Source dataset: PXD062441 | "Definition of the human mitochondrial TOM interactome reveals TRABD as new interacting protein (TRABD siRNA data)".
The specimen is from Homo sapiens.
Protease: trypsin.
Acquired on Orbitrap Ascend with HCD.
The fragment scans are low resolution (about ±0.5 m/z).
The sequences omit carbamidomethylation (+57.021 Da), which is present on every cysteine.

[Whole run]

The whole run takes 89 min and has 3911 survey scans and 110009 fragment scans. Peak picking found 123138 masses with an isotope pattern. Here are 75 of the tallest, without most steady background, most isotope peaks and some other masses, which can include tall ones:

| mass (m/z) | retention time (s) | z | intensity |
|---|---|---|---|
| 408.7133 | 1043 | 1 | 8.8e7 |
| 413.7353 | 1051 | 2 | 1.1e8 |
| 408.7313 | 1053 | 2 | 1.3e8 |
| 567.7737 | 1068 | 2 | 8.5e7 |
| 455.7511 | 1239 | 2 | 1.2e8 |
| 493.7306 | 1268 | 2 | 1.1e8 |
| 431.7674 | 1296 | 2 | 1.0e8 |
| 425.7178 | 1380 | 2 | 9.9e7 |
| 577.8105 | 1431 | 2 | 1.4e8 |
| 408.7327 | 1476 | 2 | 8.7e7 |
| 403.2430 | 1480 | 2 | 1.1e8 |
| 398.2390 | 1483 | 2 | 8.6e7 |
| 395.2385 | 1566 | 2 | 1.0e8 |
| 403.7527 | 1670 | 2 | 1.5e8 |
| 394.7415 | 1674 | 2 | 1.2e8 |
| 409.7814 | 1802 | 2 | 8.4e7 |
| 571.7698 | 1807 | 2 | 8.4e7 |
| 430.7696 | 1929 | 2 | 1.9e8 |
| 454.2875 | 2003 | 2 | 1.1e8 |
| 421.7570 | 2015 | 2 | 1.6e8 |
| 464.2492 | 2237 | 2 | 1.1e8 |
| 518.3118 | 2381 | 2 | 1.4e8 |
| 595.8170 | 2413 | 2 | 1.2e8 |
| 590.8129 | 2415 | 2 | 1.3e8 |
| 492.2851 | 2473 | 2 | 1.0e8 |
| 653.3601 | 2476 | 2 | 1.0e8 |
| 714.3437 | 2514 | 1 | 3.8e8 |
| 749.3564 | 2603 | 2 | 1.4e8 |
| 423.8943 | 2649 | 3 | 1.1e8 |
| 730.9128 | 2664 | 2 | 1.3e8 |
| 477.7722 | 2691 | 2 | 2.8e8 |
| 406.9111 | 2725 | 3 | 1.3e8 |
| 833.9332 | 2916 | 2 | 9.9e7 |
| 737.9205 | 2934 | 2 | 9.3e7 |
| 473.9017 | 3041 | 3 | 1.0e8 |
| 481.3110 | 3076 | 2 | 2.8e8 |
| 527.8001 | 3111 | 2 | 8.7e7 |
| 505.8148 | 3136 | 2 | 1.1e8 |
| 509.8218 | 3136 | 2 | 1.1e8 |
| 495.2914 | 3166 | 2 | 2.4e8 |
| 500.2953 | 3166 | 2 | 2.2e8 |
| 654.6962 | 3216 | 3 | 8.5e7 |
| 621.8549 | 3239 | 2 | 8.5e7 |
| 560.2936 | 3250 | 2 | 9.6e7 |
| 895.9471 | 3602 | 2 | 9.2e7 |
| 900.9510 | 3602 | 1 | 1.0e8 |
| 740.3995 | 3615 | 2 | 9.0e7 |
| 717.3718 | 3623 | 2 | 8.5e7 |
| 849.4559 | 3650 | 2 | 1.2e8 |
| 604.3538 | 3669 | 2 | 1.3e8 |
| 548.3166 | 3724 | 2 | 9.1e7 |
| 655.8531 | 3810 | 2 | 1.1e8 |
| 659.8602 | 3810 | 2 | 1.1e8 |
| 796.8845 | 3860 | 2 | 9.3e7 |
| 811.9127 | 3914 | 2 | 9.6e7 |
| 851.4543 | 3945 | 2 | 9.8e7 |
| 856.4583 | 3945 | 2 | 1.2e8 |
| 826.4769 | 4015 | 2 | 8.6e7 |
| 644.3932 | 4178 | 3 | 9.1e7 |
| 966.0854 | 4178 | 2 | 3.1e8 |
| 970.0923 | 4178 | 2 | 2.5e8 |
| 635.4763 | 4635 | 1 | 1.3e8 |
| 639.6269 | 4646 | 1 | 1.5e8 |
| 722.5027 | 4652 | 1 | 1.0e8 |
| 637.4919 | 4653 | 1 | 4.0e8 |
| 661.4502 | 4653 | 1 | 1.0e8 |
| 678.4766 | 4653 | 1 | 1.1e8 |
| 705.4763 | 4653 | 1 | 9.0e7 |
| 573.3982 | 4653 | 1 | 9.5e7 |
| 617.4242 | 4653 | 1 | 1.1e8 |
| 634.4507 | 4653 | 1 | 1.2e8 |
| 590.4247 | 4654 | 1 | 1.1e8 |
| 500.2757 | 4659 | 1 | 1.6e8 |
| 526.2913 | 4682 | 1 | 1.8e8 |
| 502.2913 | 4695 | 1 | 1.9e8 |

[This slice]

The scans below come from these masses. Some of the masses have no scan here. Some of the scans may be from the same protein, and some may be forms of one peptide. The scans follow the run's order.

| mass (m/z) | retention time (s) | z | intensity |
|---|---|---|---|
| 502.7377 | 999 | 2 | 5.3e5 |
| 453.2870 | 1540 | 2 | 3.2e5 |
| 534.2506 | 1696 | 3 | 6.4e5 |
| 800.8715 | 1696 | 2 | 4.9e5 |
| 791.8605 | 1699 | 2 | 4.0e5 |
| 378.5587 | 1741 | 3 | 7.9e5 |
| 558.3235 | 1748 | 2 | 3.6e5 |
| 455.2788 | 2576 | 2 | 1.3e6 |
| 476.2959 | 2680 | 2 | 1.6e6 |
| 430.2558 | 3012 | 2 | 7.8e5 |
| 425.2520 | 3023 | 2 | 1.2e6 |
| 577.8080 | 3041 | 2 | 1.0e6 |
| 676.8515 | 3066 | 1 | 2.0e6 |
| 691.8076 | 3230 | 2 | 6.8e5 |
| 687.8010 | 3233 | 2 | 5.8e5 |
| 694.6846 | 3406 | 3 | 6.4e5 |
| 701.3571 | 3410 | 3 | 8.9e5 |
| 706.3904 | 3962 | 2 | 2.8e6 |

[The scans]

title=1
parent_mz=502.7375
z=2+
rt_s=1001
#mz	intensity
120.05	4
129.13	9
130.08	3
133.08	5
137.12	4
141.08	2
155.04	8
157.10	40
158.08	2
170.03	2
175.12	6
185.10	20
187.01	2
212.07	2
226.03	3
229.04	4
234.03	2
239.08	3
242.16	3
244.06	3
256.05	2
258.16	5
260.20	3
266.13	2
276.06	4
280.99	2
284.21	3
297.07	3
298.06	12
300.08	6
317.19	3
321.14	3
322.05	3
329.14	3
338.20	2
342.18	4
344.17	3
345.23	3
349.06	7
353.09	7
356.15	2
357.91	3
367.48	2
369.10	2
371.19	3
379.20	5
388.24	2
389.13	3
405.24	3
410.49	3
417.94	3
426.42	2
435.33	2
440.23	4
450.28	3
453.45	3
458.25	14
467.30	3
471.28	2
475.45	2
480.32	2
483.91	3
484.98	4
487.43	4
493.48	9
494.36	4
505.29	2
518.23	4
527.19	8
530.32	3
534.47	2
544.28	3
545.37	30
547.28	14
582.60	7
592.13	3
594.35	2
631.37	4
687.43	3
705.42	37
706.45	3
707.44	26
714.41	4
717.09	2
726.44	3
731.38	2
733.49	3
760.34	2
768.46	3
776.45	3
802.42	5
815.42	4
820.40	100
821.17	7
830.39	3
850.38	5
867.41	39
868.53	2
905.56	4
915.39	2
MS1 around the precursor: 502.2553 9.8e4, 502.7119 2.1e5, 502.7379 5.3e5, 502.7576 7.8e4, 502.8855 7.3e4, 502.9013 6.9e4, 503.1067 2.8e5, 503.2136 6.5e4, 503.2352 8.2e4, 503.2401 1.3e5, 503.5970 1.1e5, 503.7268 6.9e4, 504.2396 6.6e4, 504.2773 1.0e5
Ranking:
#1 ALDCSSSVR(+10), 99%
Ions assigned: 157.10 (a2), 185.10 (y1 or b2), 284.21 (y2), 371.19 (y3), 458.25 (y4), 527.19 (y5-H2O), 545.37 (y5), 547.28 (b5), 705.42 (y6), 706.45 (y6 M+1), 820.40 (y7)

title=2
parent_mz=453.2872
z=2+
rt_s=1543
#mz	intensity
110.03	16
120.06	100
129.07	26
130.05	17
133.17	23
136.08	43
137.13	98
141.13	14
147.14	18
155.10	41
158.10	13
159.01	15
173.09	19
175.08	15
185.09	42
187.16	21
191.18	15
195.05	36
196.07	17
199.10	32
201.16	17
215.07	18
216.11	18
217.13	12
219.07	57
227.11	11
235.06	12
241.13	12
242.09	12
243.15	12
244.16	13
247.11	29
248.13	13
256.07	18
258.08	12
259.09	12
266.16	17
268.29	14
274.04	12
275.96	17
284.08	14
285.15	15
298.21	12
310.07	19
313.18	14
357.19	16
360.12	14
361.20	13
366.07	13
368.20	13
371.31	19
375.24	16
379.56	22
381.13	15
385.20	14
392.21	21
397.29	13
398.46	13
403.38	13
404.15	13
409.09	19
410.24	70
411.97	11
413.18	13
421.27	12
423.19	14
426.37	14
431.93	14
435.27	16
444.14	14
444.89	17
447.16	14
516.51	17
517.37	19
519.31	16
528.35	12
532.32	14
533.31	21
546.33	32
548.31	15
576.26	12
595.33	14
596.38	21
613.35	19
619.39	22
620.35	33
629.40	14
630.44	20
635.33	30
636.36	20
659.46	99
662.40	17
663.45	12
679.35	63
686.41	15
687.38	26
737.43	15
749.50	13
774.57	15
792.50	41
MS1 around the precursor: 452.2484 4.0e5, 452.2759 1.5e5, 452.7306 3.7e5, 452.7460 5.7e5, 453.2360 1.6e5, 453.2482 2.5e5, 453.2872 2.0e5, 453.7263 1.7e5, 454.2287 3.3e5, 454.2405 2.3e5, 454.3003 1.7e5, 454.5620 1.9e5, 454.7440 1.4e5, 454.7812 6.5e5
Ranking:
#1 FVLK(+8)PQR(+10), 99%
Ions assigned: 185.09 (y1), 219.07 (a2), 247.11 (b2), 313.18 (y2), 360.12 (b3), 392.21 (y3-H2O), 410.24 (y3), 546.33 (y4), 659.46 (y5)

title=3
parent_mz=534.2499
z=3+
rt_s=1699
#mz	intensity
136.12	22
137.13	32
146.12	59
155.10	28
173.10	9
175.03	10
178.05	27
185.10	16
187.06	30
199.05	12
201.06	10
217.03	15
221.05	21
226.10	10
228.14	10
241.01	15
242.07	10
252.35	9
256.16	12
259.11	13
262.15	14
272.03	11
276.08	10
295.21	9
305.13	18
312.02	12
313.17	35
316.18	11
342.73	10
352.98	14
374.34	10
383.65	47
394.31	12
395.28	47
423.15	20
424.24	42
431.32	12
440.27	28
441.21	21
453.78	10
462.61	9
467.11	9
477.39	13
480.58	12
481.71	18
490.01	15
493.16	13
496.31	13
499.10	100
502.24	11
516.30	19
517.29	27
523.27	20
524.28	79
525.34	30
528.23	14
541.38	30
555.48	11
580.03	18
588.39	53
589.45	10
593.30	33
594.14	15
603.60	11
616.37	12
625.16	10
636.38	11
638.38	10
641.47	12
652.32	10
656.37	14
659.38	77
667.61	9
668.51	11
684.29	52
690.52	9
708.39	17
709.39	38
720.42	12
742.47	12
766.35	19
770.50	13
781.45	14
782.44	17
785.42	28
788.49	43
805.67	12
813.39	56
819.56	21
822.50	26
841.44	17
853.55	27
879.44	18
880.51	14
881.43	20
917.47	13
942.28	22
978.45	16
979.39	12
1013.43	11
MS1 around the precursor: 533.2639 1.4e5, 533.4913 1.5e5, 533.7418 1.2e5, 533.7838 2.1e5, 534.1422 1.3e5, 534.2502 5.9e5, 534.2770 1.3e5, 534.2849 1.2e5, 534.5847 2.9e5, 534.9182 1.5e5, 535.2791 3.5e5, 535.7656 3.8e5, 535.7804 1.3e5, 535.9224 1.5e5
Ranking:
#1 R(+10)LDECEEAFQGTK(+8), 99%
Ions assigned: 137.13 (y1-H2O), 155.10 (y1), 256.16 (y2), 313.17 (y3), 342.73 (b5 2+), 395.28 (b3), 424.24 (y4-NH3), 524.28 (b4), 525.34 (b4 M+1), 588.39 (y5), 589.45 (y5 M+1), 659.38 (y6), 684.29 (b5), 788.49 (y7), 813.39 (b6), 917.47 (y8), 1013.43 (b8)

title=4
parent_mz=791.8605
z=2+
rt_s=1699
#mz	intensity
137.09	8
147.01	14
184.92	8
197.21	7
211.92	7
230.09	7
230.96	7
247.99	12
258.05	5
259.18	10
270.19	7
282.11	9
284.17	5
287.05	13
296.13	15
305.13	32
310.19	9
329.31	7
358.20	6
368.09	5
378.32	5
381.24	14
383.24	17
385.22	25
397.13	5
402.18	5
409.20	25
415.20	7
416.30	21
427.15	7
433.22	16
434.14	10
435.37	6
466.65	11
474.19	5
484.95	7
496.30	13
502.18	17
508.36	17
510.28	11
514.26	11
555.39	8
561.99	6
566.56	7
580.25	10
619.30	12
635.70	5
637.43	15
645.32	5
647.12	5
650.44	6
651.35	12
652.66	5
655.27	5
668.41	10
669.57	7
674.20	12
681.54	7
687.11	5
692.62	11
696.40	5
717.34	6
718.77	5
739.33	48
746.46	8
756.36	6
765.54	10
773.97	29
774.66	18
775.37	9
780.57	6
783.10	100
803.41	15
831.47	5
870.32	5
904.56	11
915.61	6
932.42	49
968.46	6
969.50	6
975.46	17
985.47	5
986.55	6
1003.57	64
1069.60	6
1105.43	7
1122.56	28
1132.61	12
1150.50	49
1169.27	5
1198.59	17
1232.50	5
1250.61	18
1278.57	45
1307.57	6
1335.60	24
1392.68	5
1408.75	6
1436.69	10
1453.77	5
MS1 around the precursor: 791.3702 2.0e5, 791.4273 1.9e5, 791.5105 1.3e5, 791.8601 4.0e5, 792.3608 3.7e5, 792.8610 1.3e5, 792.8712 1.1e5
Ranking:
#1 RLDECEEAFQGTK, 99%
Ions assigned: 147.01 (y1), 230.09 (y2-H2O), 270.19 (b2), 305.13 (y3), 385.22 (b3), 415.20 (y4-H2O), 416.30 (y4-NH3), 433.22 (y4), 496.30 (b4-H2O), 514.26 (b4), 580.25 (y5), 651.35 (y6), 668.41 (b11 2+), 674.20 (b5), 775.37 (a6), 783.10 (parent-H2O 2+), 803.41 (b6), 932.42 (b7), 975.46 (a8), 985.47 (b8-H2O), 986.55 (b8-NH3), 1003.57 (b8), 1069.60 (y9), 1122.56 (a9), 1150.50 (b9), 1198.59 (y10), 1250.61 (a10), 1278.57 (b10), 1307.57 (a11), 1335.60 (b11), 1436.69 (b12)

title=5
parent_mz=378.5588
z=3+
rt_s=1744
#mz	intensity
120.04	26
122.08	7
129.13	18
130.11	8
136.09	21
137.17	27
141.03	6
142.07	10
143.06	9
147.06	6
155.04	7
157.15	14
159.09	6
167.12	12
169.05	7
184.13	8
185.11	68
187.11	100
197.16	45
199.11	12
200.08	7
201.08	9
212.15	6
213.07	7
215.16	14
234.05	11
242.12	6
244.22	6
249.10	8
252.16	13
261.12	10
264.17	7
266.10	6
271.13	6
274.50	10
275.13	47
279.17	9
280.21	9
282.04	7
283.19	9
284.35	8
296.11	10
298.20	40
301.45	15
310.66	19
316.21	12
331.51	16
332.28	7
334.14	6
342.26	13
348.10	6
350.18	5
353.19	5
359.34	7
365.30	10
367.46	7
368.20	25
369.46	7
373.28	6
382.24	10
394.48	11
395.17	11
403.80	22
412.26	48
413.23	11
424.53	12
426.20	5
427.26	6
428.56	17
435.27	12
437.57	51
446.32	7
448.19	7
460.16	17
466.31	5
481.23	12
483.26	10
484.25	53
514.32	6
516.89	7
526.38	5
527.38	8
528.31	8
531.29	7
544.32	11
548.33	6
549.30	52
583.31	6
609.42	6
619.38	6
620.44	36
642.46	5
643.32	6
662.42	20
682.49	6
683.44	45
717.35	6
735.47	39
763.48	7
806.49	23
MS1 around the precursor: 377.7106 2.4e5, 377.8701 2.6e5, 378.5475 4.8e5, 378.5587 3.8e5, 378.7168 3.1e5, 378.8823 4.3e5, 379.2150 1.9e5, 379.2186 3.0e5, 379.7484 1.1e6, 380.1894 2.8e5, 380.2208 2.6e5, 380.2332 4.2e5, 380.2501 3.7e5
Ranking:
#1 TLLADK(+8)GEIR(+10), 99%
Ions assigned: 167.12 (y1-H2O), 185.11 (y1), 187.11 (a2), 197.16 (b2-H2O), 215.16 (b2), 280.21 (y2-H2O), 298.20 (y2), 310.66 (y5 2+), 368.20 (y6 2+), 403.80 (y7 2+), 427.26 (y3), 484.25 (y4), 514.32 (b5), 516.89 (y9 2+), 620.44 (y5), 735.47 (y6), 806.49 (y7)

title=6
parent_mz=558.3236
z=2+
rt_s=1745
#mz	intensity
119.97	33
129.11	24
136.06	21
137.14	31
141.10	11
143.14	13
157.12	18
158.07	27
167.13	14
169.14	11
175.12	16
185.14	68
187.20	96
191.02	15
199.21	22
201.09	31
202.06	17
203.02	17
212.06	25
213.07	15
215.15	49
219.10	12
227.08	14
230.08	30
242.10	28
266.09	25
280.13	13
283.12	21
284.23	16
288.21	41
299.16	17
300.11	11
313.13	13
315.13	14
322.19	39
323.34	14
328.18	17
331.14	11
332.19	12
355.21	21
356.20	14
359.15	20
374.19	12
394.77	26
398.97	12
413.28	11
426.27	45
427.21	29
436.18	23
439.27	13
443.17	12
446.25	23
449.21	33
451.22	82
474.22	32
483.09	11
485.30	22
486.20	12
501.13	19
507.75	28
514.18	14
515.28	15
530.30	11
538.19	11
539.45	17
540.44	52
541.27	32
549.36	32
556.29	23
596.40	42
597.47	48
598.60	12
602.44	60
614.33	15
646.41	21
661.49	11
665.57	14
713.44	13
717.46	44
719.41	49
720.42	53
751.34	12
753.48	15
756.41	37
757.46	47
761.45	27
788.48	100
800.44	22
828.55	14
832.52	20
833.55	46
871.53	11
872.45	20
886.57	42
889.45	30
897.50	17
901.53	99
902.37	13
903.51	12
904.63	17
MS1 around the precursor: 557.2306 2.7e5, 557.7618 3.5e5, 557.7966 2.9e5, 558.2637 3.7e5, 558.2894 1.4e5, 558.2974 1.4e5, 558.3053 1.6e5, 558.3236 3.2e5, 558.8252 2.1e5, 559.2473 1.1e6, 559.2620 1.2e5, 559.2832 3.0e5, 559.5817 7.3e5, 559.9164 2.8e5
Against scan 5, the neutral mass is about 18.02 Da lighter. The peaks in common include scan 5's b2. Shifted by that mass, divided by the ion's charge: that scan's y5 to 602.44, y6 to 717.46, y7 to 788.48, y7 2+ to 394.77.
Ranking:
#1 TLLADKGEIR, 99%
Ions assigned: 157.12 (y1-H2O), 158.07 (y1-NH3), 175.12 (y1), 187.20 (a2), 215.15 (b2), 288.21 (y2), 328.18 (b3), 394.77 (y7 2+), 451.22 (y8 2+), 474.22 (y4), 549.36 (parent-H2O 2+), 602.44 (y5), 717.46 (y6), 788.48 (y7), 828.55 (b8), 901.53 (y8), 902.37 (y8 M+1)

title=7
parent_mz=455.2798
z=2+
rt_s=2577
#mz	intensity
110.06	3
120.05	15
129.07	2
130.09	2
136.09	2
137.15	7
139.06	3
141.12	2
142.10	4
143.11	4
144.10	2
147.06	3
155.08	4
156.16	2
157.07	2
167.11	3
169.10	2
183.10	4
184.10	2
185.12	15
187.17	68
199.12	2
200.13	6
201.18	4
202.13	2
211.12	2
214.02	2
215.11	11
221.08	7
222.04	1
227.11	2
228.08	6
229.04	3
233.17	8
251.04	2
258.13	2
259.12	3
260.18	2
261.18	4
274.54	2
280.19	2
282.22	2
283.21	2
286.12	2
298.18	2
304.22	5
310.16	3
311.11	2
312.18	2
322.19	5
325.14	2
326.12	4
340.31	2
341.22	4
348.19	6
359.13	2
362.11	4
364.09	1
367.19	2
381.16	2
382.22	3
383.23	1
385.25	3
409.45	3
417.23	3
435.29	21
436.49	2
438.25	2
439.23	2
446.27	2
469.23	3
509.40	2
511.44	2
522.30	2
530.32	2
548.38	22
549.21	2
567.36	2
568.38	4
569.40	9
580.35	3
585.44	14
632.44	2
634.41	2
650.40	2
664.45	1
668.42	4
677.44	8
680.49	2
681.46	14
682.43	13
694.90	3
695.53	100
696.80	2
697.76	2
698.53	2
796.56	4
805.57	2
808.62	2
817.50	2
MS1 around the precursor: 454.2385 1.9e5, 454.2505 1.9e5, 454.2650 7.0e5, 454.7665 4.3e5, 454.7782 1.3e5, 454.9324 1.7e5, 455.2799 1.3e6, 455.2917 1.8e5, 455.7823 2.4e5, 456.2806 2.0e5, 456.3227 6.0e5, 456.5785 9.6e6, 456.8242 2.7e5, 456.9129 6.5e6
Ranking:
#1 TIFLLHR(+10), 80%
#2 TLFILFR, 20%
More than one sequence is compatible with the scan.
Ions assigned (first sequence): 110.06 (imm(H)), 120.05 (imm(F)), 167.11 (y1-H2O), 185.12 (y1), 187.17 (a2), 215.11 (b2), 304.22 (y2-H2O), 322.19 (y2), 417.23 (y3-H2O), 435.29 (y3), 548.38 (y4), 549.21 (y4 M+1), 677.44 (y5-H2O), 695.53 (y5)

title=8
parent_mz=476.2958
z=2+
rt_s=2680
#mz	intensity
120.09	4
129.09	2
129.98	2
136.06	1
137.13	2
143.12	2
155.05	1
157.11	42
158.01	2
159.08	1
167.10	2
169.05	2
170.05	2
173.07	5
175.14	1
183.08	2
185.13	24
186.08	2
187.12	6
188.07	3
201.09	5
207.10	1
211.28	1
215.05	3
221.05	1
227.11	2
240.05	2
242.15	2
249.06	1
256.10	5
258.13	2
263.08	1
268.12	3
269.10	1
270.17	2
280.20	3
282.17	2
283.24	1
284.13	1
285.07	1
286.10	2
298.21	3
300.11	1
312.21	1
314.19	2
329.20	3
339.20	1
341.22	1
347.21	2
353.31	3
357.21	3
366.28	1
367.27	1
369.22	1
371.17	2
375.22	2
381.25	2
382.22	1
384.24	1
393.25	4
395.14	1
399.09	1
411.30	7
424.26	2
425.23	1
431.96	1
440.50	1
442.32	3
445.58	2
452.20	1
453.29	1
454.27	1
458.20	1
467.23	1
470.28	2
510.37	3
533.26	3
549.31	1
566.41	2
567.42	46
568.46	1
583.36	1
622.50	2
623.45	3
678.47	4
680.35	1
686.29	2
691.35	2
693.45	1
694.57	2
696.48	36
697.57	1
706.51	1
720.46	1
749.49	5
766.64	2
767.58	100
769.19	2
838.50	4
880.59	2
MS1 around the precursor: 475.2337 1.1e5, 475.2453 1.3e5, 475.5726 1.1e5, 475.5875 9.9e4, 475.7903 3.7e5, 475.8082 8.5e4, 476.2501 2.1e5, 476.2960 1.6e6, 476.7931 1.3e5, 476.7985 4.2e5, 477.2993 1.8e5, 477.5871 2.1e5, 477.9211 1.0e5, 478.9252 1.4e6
Ranking:
#1 ALAEGVLLR(+10), 99%
Ions assigned: 157.11 (a2), 185.13 (y1 or b2), 256.10 (b3), 280.20 (y2-H2O), 298.21 (y2), 357.21 (a4), 393.25 (y3-H2O), 411.30 (y3), 442.32 (b5), 510.37 (y4), 567.42 (y5), 568.46 (y5 M+1), 678.47 (y6-H2O), 696.48 (y6), 697.57 (y6 M+1), 767.58 (y7)

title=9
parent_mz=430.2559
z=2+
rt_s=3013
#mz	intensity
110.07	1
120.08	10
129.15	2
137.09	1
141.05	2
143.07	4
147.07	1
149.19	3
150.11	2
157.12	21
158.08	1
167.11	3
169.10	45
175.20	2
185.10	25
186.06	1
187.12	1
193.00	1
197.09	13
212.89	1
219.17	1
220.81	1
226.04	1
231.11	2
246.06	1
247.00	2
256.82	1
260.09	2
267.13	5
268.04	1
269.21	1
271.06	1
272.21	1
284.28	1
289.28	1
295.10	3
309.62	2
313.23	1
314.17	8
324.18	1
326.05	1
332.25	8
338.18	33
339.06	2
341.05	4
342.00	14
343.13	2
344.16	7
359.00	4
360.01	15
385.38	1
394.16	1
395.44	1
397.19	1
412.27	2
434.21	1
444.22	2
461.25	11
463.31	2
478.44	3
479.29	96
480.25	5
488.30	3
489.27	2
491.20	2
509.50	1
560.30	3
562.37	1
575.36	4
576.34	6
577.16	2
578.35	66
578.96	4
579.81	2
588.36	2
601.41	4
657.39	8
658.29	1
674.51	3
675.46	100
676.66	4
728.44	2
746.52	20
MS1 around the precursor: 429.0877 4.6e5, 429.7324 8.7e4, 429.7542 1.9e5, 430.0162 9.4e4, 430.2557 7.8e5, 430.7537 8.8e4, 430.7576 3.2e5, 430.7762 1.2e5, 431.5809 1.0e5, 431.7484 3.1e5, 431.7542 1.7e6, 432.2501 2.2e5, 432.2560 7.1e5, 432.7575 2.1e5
Ranking:
#1 IAPVFFR(+10), 99%
Ions assigned: 120.08 (imm(F)), 157.12 (a2), 185.10 (y1 or b2), 314.17 (y2-H2O), 332.25 (y2), 338.18 (y5 2+), 461.25 (y3-H2O), 479.29 (y3), 480.25 (y3 M+1), 578.35 (y4), 675.46 (y5), 676.66 (y5 M+1), 746.52 (y6)

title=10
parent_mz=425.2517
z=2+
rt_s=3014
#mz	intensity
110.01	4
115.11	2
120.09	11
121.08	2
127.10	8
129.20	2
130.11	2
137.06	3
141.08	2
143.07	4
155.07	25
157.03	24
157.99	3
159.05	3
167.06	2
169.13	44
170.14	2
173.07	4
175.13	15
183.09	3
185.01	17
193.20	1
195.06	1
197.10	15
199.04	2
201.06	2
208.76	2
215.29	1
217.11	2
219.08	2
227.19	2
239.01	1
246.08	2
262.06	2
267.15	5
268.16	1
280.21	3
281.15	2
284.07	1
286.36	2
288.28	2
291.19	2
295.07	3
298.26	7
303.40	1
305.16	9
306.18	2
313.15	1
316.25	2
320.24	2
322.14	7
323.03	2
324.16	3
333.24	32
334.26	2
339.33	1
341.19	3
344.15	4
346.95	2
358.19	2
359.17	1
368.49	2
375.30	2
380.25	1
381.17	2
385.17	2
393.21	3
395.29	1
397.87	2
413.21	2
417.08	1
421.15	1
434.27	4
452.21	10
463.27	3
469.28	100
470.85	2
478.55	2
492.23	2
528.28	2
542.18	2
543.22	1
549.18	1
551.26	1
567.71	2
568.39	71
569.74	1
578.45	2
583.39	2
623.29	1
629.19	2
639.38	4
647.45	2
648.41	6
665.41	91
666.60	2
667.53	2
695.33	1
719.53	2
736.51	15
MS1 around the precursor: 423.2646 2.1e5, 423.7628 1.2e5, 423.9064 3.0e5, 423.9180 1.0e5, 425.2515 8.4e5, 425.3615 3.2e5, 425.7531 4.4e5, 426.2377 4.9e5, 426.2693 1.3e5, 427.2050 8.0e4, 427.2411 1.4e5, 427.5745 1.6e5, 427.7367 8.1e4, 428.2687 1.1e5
Against scan 9, this peptide measures about 10.01 Da lighter. Moved by the same mass, divided by the ion's charge: scan 9's y2 to 322.14, y3 to 469.28, y4 to 568.39, y5 to 665.41, y5 2+ to 333.24.
Ranking:
#1 IAPVFFR, 99%
Ions assigned: 120.09 (imm(F)), 157.03 (a2 or y1-H2O), 175.13 (y1), 185.01 (b2), 305.16 (y2-NH3), 322.14 (y2), 333.24 (y5 2+), 452.21 (y3-NH3), 469.28 (y3), 568.39 (y4), 648.41 (y5-NH3), 665.41 (y5), 666.60 (y5 M+1), 736.51 (y6)

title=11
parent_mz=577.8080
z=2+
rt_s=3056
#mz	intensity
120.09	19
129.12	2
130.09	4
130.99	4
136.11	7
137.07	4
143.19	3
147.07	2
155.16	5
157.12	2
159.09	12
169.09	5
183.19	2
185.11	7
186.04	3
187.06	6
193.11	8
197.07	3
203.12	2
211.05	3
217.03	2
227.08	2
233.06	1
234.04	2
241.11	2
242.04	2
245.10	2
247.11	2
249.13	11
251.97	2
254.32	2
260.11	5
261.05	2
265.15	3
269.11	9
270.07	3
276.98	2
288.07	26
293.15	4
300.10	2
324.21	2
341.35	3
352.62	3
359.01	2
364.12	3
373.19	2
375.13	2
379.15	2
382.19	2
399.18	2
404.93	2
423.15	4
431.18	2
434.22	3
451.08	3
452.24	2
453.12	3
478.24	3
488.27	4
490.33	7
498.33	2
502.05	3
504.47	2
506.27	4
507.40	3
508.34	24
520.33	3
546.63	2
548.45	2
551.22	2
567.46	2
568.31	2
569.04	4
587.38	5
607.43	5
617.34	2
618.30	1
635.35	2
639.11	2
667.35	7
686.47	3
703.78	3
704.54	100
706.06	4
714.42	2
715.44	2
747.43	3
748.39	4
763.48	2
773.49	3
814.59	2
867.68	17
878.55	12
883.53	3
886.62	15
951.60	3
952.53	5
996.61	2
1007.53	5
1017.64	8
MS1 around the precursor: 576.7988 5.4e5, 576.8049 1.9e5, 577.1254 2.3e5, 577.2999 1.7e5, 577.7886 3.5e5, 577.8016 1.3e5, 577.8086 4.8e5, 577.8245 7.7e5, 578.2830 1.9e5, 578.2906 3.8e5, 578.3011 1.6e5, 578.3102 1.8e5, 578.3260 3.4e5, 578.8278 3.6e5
Ranking:
#1 HMLADVFSVK(+8), 99%
Ions assigned: 120.09 (imm(F)), 155.16 (y1), 254.32 (y2), 269.11 (b2), 324.21 (y3-NH3), 341.35 (y3), 364.12 (b3-H2O), 382.19 (b3), 488.27 (y4), 568.31 (b5), 587.38 (y5), 667.35 (b6), 773.49 (y7), 883.53 (b8-H2O), 886.62 (y8), 1017.64 (y9)

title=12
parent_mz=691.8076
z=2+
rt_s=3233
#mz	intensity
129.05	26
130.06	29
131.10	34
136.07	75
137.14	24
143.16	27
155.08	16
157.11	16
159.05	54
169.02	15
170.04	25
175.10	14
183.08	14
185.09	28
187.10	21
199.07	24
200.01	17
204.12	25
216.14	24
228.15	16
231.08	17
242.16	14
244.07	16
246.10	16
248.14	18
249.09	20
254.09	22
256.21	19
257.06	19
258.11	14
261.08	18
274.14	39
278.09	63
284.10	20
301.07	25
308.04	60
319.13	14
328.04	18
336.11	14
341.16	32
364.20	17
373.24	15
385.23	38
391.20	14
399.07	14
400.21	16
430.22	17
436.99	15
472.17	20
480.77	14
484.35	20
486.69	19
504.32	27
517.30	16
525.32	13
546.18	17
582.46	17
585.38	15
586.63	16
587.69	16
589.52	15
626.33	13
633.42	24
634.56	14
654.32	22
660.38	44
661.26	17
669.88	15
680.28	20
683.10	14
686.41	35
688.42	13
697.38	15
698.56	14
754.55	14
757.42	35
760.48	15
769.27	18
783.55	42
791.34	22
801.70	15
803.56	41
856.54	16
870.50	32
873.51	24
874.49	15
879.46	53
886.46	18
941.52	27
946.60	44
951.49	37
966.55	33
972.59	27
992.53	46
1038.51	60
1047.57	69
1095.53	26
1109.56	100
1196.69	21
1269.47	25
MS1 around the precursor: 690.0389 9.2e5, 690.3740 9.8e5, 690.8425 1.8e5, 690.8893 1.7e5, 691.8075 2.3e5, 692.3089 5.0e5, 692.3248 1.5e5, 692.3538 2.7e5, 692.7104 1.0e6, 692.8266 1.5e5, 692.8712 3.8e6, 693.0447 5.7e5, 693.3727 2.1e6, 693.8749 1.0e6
Ranking:
#1 LCASCWTYWK(+8), 99%
Ions assigned: 136.07 (imm(Y)), 155.08 (y1), 159.05 (imm(W)), 246.10 (a2), 256.21 (b2-H2O), 274.14 (b2), 341.16 (y2), 504.32 (y3), 683.10 (parent-H2O 2+), 791.34 (y5), 879.46 (b7), 951.49 (y6), 1038.51 (y7), 1109.56 (y8), 1269.47 (y9)

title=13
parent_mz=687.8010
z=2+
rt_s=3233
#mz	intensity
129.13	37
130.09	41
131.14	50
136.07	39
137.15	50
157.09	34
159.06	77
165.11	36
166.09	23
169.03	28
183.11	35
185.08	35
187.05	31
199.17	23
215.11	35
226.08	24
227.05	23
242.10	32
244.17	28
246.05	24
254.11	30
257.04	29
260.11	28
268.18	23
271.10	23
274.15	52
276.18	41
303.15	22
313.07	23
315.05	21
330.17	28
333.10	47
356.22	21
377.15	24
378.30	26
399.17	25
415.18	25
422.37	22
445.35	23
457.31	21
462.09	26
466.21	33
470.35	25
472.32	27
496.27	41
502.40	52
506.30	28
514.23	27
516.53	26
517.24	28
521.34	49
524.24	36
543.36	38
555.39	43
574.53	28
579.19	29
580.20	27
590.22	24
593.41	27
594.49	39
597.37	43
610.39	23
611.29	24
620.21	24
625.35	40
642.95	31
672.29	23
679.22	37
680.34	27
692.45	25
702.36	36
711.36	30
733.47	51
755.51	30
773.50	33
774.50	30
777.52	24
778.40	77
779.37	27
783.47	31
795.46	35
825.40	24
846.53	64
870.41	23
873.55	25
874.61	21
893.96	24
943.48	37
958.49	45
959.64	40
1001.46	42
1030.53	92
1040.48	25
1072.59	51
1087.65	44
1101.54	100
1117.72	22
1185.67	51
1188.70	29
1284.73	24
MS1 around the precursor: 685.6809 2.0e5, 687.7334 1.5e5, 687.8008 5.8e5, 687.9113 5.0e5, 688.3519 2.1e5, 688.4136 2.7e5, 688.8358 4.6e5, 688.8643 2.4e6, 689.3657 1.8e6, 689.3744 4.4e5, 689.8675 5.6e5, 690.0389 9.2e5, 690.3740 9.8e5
Relative to scan 12, this peptide measures about 8.01 Da lighter. Recurring here: that scan's b2. Moved by the same mass: that scan's y2 to 333.10, y3 to 496.27, y5 to 783.47, y6 to 943.48, y7 to 1030.53.
Ranking:
#1 LCASCWTYWK, 99%
Ions assigned: 129.13 (y1-H2O), 136.07 (imm(Y)), 159.06 (imm(W)), 274.15 (b2), 333.10 (y2), 472.32 (y6 2+), 496.27 (y3), 597.37 (y4), 679.22 (parent-H2O 2+), 778.40 (b6), 779.37 (b6 M+1), 783.47 (y5), 943.48 (y6), 1030.53 (y7), 1101.54 (y8)

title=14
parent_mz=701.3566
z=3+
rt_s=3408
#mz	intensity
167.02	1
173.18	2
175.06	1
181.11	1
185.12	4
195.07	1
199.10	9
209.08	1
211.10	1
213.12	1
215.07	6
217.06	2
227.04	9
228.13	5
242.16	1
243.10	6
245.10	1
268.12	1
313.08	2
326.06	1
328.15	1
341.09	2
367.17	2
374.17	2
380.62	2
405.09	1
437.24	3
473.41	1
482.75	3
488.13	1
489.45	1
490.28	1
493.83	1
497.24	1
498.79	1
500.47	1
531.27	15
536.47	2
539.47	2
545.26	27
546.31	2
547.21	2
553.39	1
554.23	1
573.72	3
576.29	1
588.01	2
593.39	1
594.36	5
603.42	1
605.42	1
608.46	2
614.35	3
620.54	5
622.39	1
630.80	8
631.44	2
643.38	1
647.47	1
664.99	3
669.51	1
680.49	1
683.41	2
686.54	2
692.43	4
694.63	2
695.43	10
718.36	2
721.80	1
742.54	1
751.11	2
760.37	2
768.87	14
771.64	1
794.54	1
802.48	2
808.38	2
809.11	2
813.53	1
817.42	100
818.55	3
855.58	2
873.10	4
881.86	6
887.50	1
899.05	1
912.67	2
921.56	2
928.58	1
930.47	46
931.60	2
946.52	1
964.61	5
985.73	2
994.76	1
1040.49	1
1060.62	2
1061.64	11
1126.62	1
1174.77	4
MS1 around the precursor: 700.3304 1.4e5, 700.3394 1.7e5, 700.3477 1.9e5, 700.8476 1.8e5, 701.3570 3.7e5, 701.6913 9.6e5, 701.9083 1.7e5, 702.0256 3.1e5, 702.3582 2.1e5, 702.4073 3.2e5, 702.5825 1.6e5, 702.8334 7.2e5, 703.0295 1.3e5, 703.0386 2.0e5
Ranking:
#1 IEPEPFENCLLR(+10)PGSPAR(+10), 99%
Ions assigned: 185.12 (y1), 215.07 (a2), 243.10 (b2), 437.24 (y8 2+), 545.26 (y14 3+), 573.72 (y10 2+), 594.36 (y6), 630.80 (y11 2+), 768.87 (y13 2+), 817.42 (y14 2+), 873.10 (y15-H2O 2+), 881.86 (y15 2+), 921.56 (y16-H2O 2+), 930.47 (y16 2+)

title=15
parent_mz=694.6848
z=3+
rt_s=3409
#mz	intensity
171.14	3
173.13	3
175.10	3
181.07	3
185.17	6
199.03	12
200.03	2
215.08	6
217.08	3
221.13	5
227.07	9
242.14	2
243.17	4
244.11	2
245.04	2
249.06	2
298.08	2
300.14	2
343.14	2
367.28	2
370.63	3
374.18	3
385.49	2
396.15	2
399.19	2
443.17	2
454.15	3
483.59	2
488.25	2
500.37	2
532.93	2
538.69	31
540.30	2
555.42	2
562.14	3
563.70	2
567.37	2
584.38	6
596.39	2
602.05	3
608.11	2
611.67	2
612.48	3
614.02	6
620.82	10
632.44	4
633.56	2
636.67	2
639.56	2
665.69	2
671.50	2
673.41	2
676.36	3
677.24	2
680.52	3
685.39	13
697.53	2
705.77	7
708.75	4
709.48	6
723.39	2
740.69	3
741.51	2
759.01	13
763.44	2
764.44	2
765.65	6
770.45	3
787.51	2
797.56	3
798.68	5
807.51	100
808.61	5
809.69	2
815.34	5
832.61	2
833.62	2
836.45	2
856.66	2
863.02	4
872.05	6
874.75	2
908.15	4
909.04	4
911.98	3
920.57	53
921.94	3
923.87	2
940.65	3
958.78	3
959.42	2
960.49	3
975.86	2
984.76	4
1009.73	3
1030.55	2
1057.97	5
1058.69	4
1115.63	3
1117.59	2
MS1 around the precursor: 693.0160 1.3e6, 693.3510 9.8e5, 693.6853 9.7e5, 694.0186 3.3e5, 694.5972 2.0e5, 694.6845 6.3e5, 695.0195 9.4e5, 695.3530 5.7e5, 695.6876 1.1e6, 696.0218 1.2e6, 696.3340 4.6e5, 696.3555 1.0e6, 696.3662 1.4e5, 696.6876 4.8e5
Relative to scan 14, the neutral mass is about 20.02 Da lighter. Recurring here: scan 14's b2. Moved by the same mass, divided by the ion's charge: that scan's y11 2+ to 620.82, y13 2+ to 759.01, y14 2+ to 807.51, y14 3+ to 538.69, y15 2+ to 872.05.
Ranking:
#1 IEPEPFENCLLRPGSPAR, 99%
Ions assigned: 175.10 (y1), 243.17 (b2), 538.69 (y14 3+), 584.38 (y6), 620.82 (y11 2+), 685.39 (y12 2+ or a6), 759.01 (y13 2+), 807.51 (y14 2+), 872.05 (y15 2+), 920.57 (y16 2+)

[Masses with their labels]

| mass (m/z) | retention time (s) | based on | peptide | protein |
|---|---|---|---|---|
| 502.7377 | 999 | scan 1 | ALDCSSSVR(+10) | MTA1 (or a close relative) |
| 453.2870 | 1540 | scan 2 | FVLK(+8)PQR(+10) | GSS |
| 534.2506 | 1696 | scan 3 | R(+10)LDECEEAFQGTK(+8) | PSME3 |
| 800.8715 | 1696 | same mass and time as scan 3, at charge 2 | R(+10)LDECEEAFQGTK(+8) | PSME3 |
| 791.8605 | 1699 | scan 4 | RLDECEEAFQGTK | PSME3 |
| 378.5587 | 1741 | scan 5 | TLLADK(+8)GEIR(+10) | MTA1 (or a close relative) |
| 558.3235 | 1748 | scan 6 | TLLADKGEIR | MTA1 (or a close relative) |
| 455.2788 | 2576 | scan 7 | TIFLLHR(+10) (uncertain) | TSNAX, if the peptide is right |
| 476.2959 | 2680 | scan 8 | ALAEGVLLR(+10) | GSS |
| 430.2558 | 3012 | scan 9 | IAPVFFR(+10) | HIBCH |
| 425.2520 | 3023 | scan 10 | IAPVFFR | HIBCH |
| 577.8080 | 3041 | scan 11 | HMLADVFSVK(+8) | TSNAX |
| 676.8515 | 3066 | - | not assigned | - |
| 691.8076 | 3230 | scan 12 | LCASCWTYWK(+8) | MTA1 |
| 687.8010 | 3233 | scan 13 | LCASCWTYWK | MTA1 |
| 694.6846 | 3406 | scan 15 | IEPEPFENCLLRPGSPAR | GSS |
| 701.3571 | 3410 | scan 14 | IEPEPFENCLLR(+10)PGSPAR(+10) | GSS |
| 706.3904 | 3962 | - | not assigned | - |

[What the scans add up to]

- Scans 1, 5, 6, 12 and 13: 3 peptides of Metastasis-associated protein MTA1 (MTA1, Q13330). These scans cover residues 159-168, 226-234 and 416-425 of its 715 residues. 2 of the peptides could also come from a close relative.
- Scans 2, 8, 14 and 15: 3 peptides of Glutathione synthetase (GSS, P48637). These scans cover residues 26-34, 361-367 and 401-418 of its 474 residues.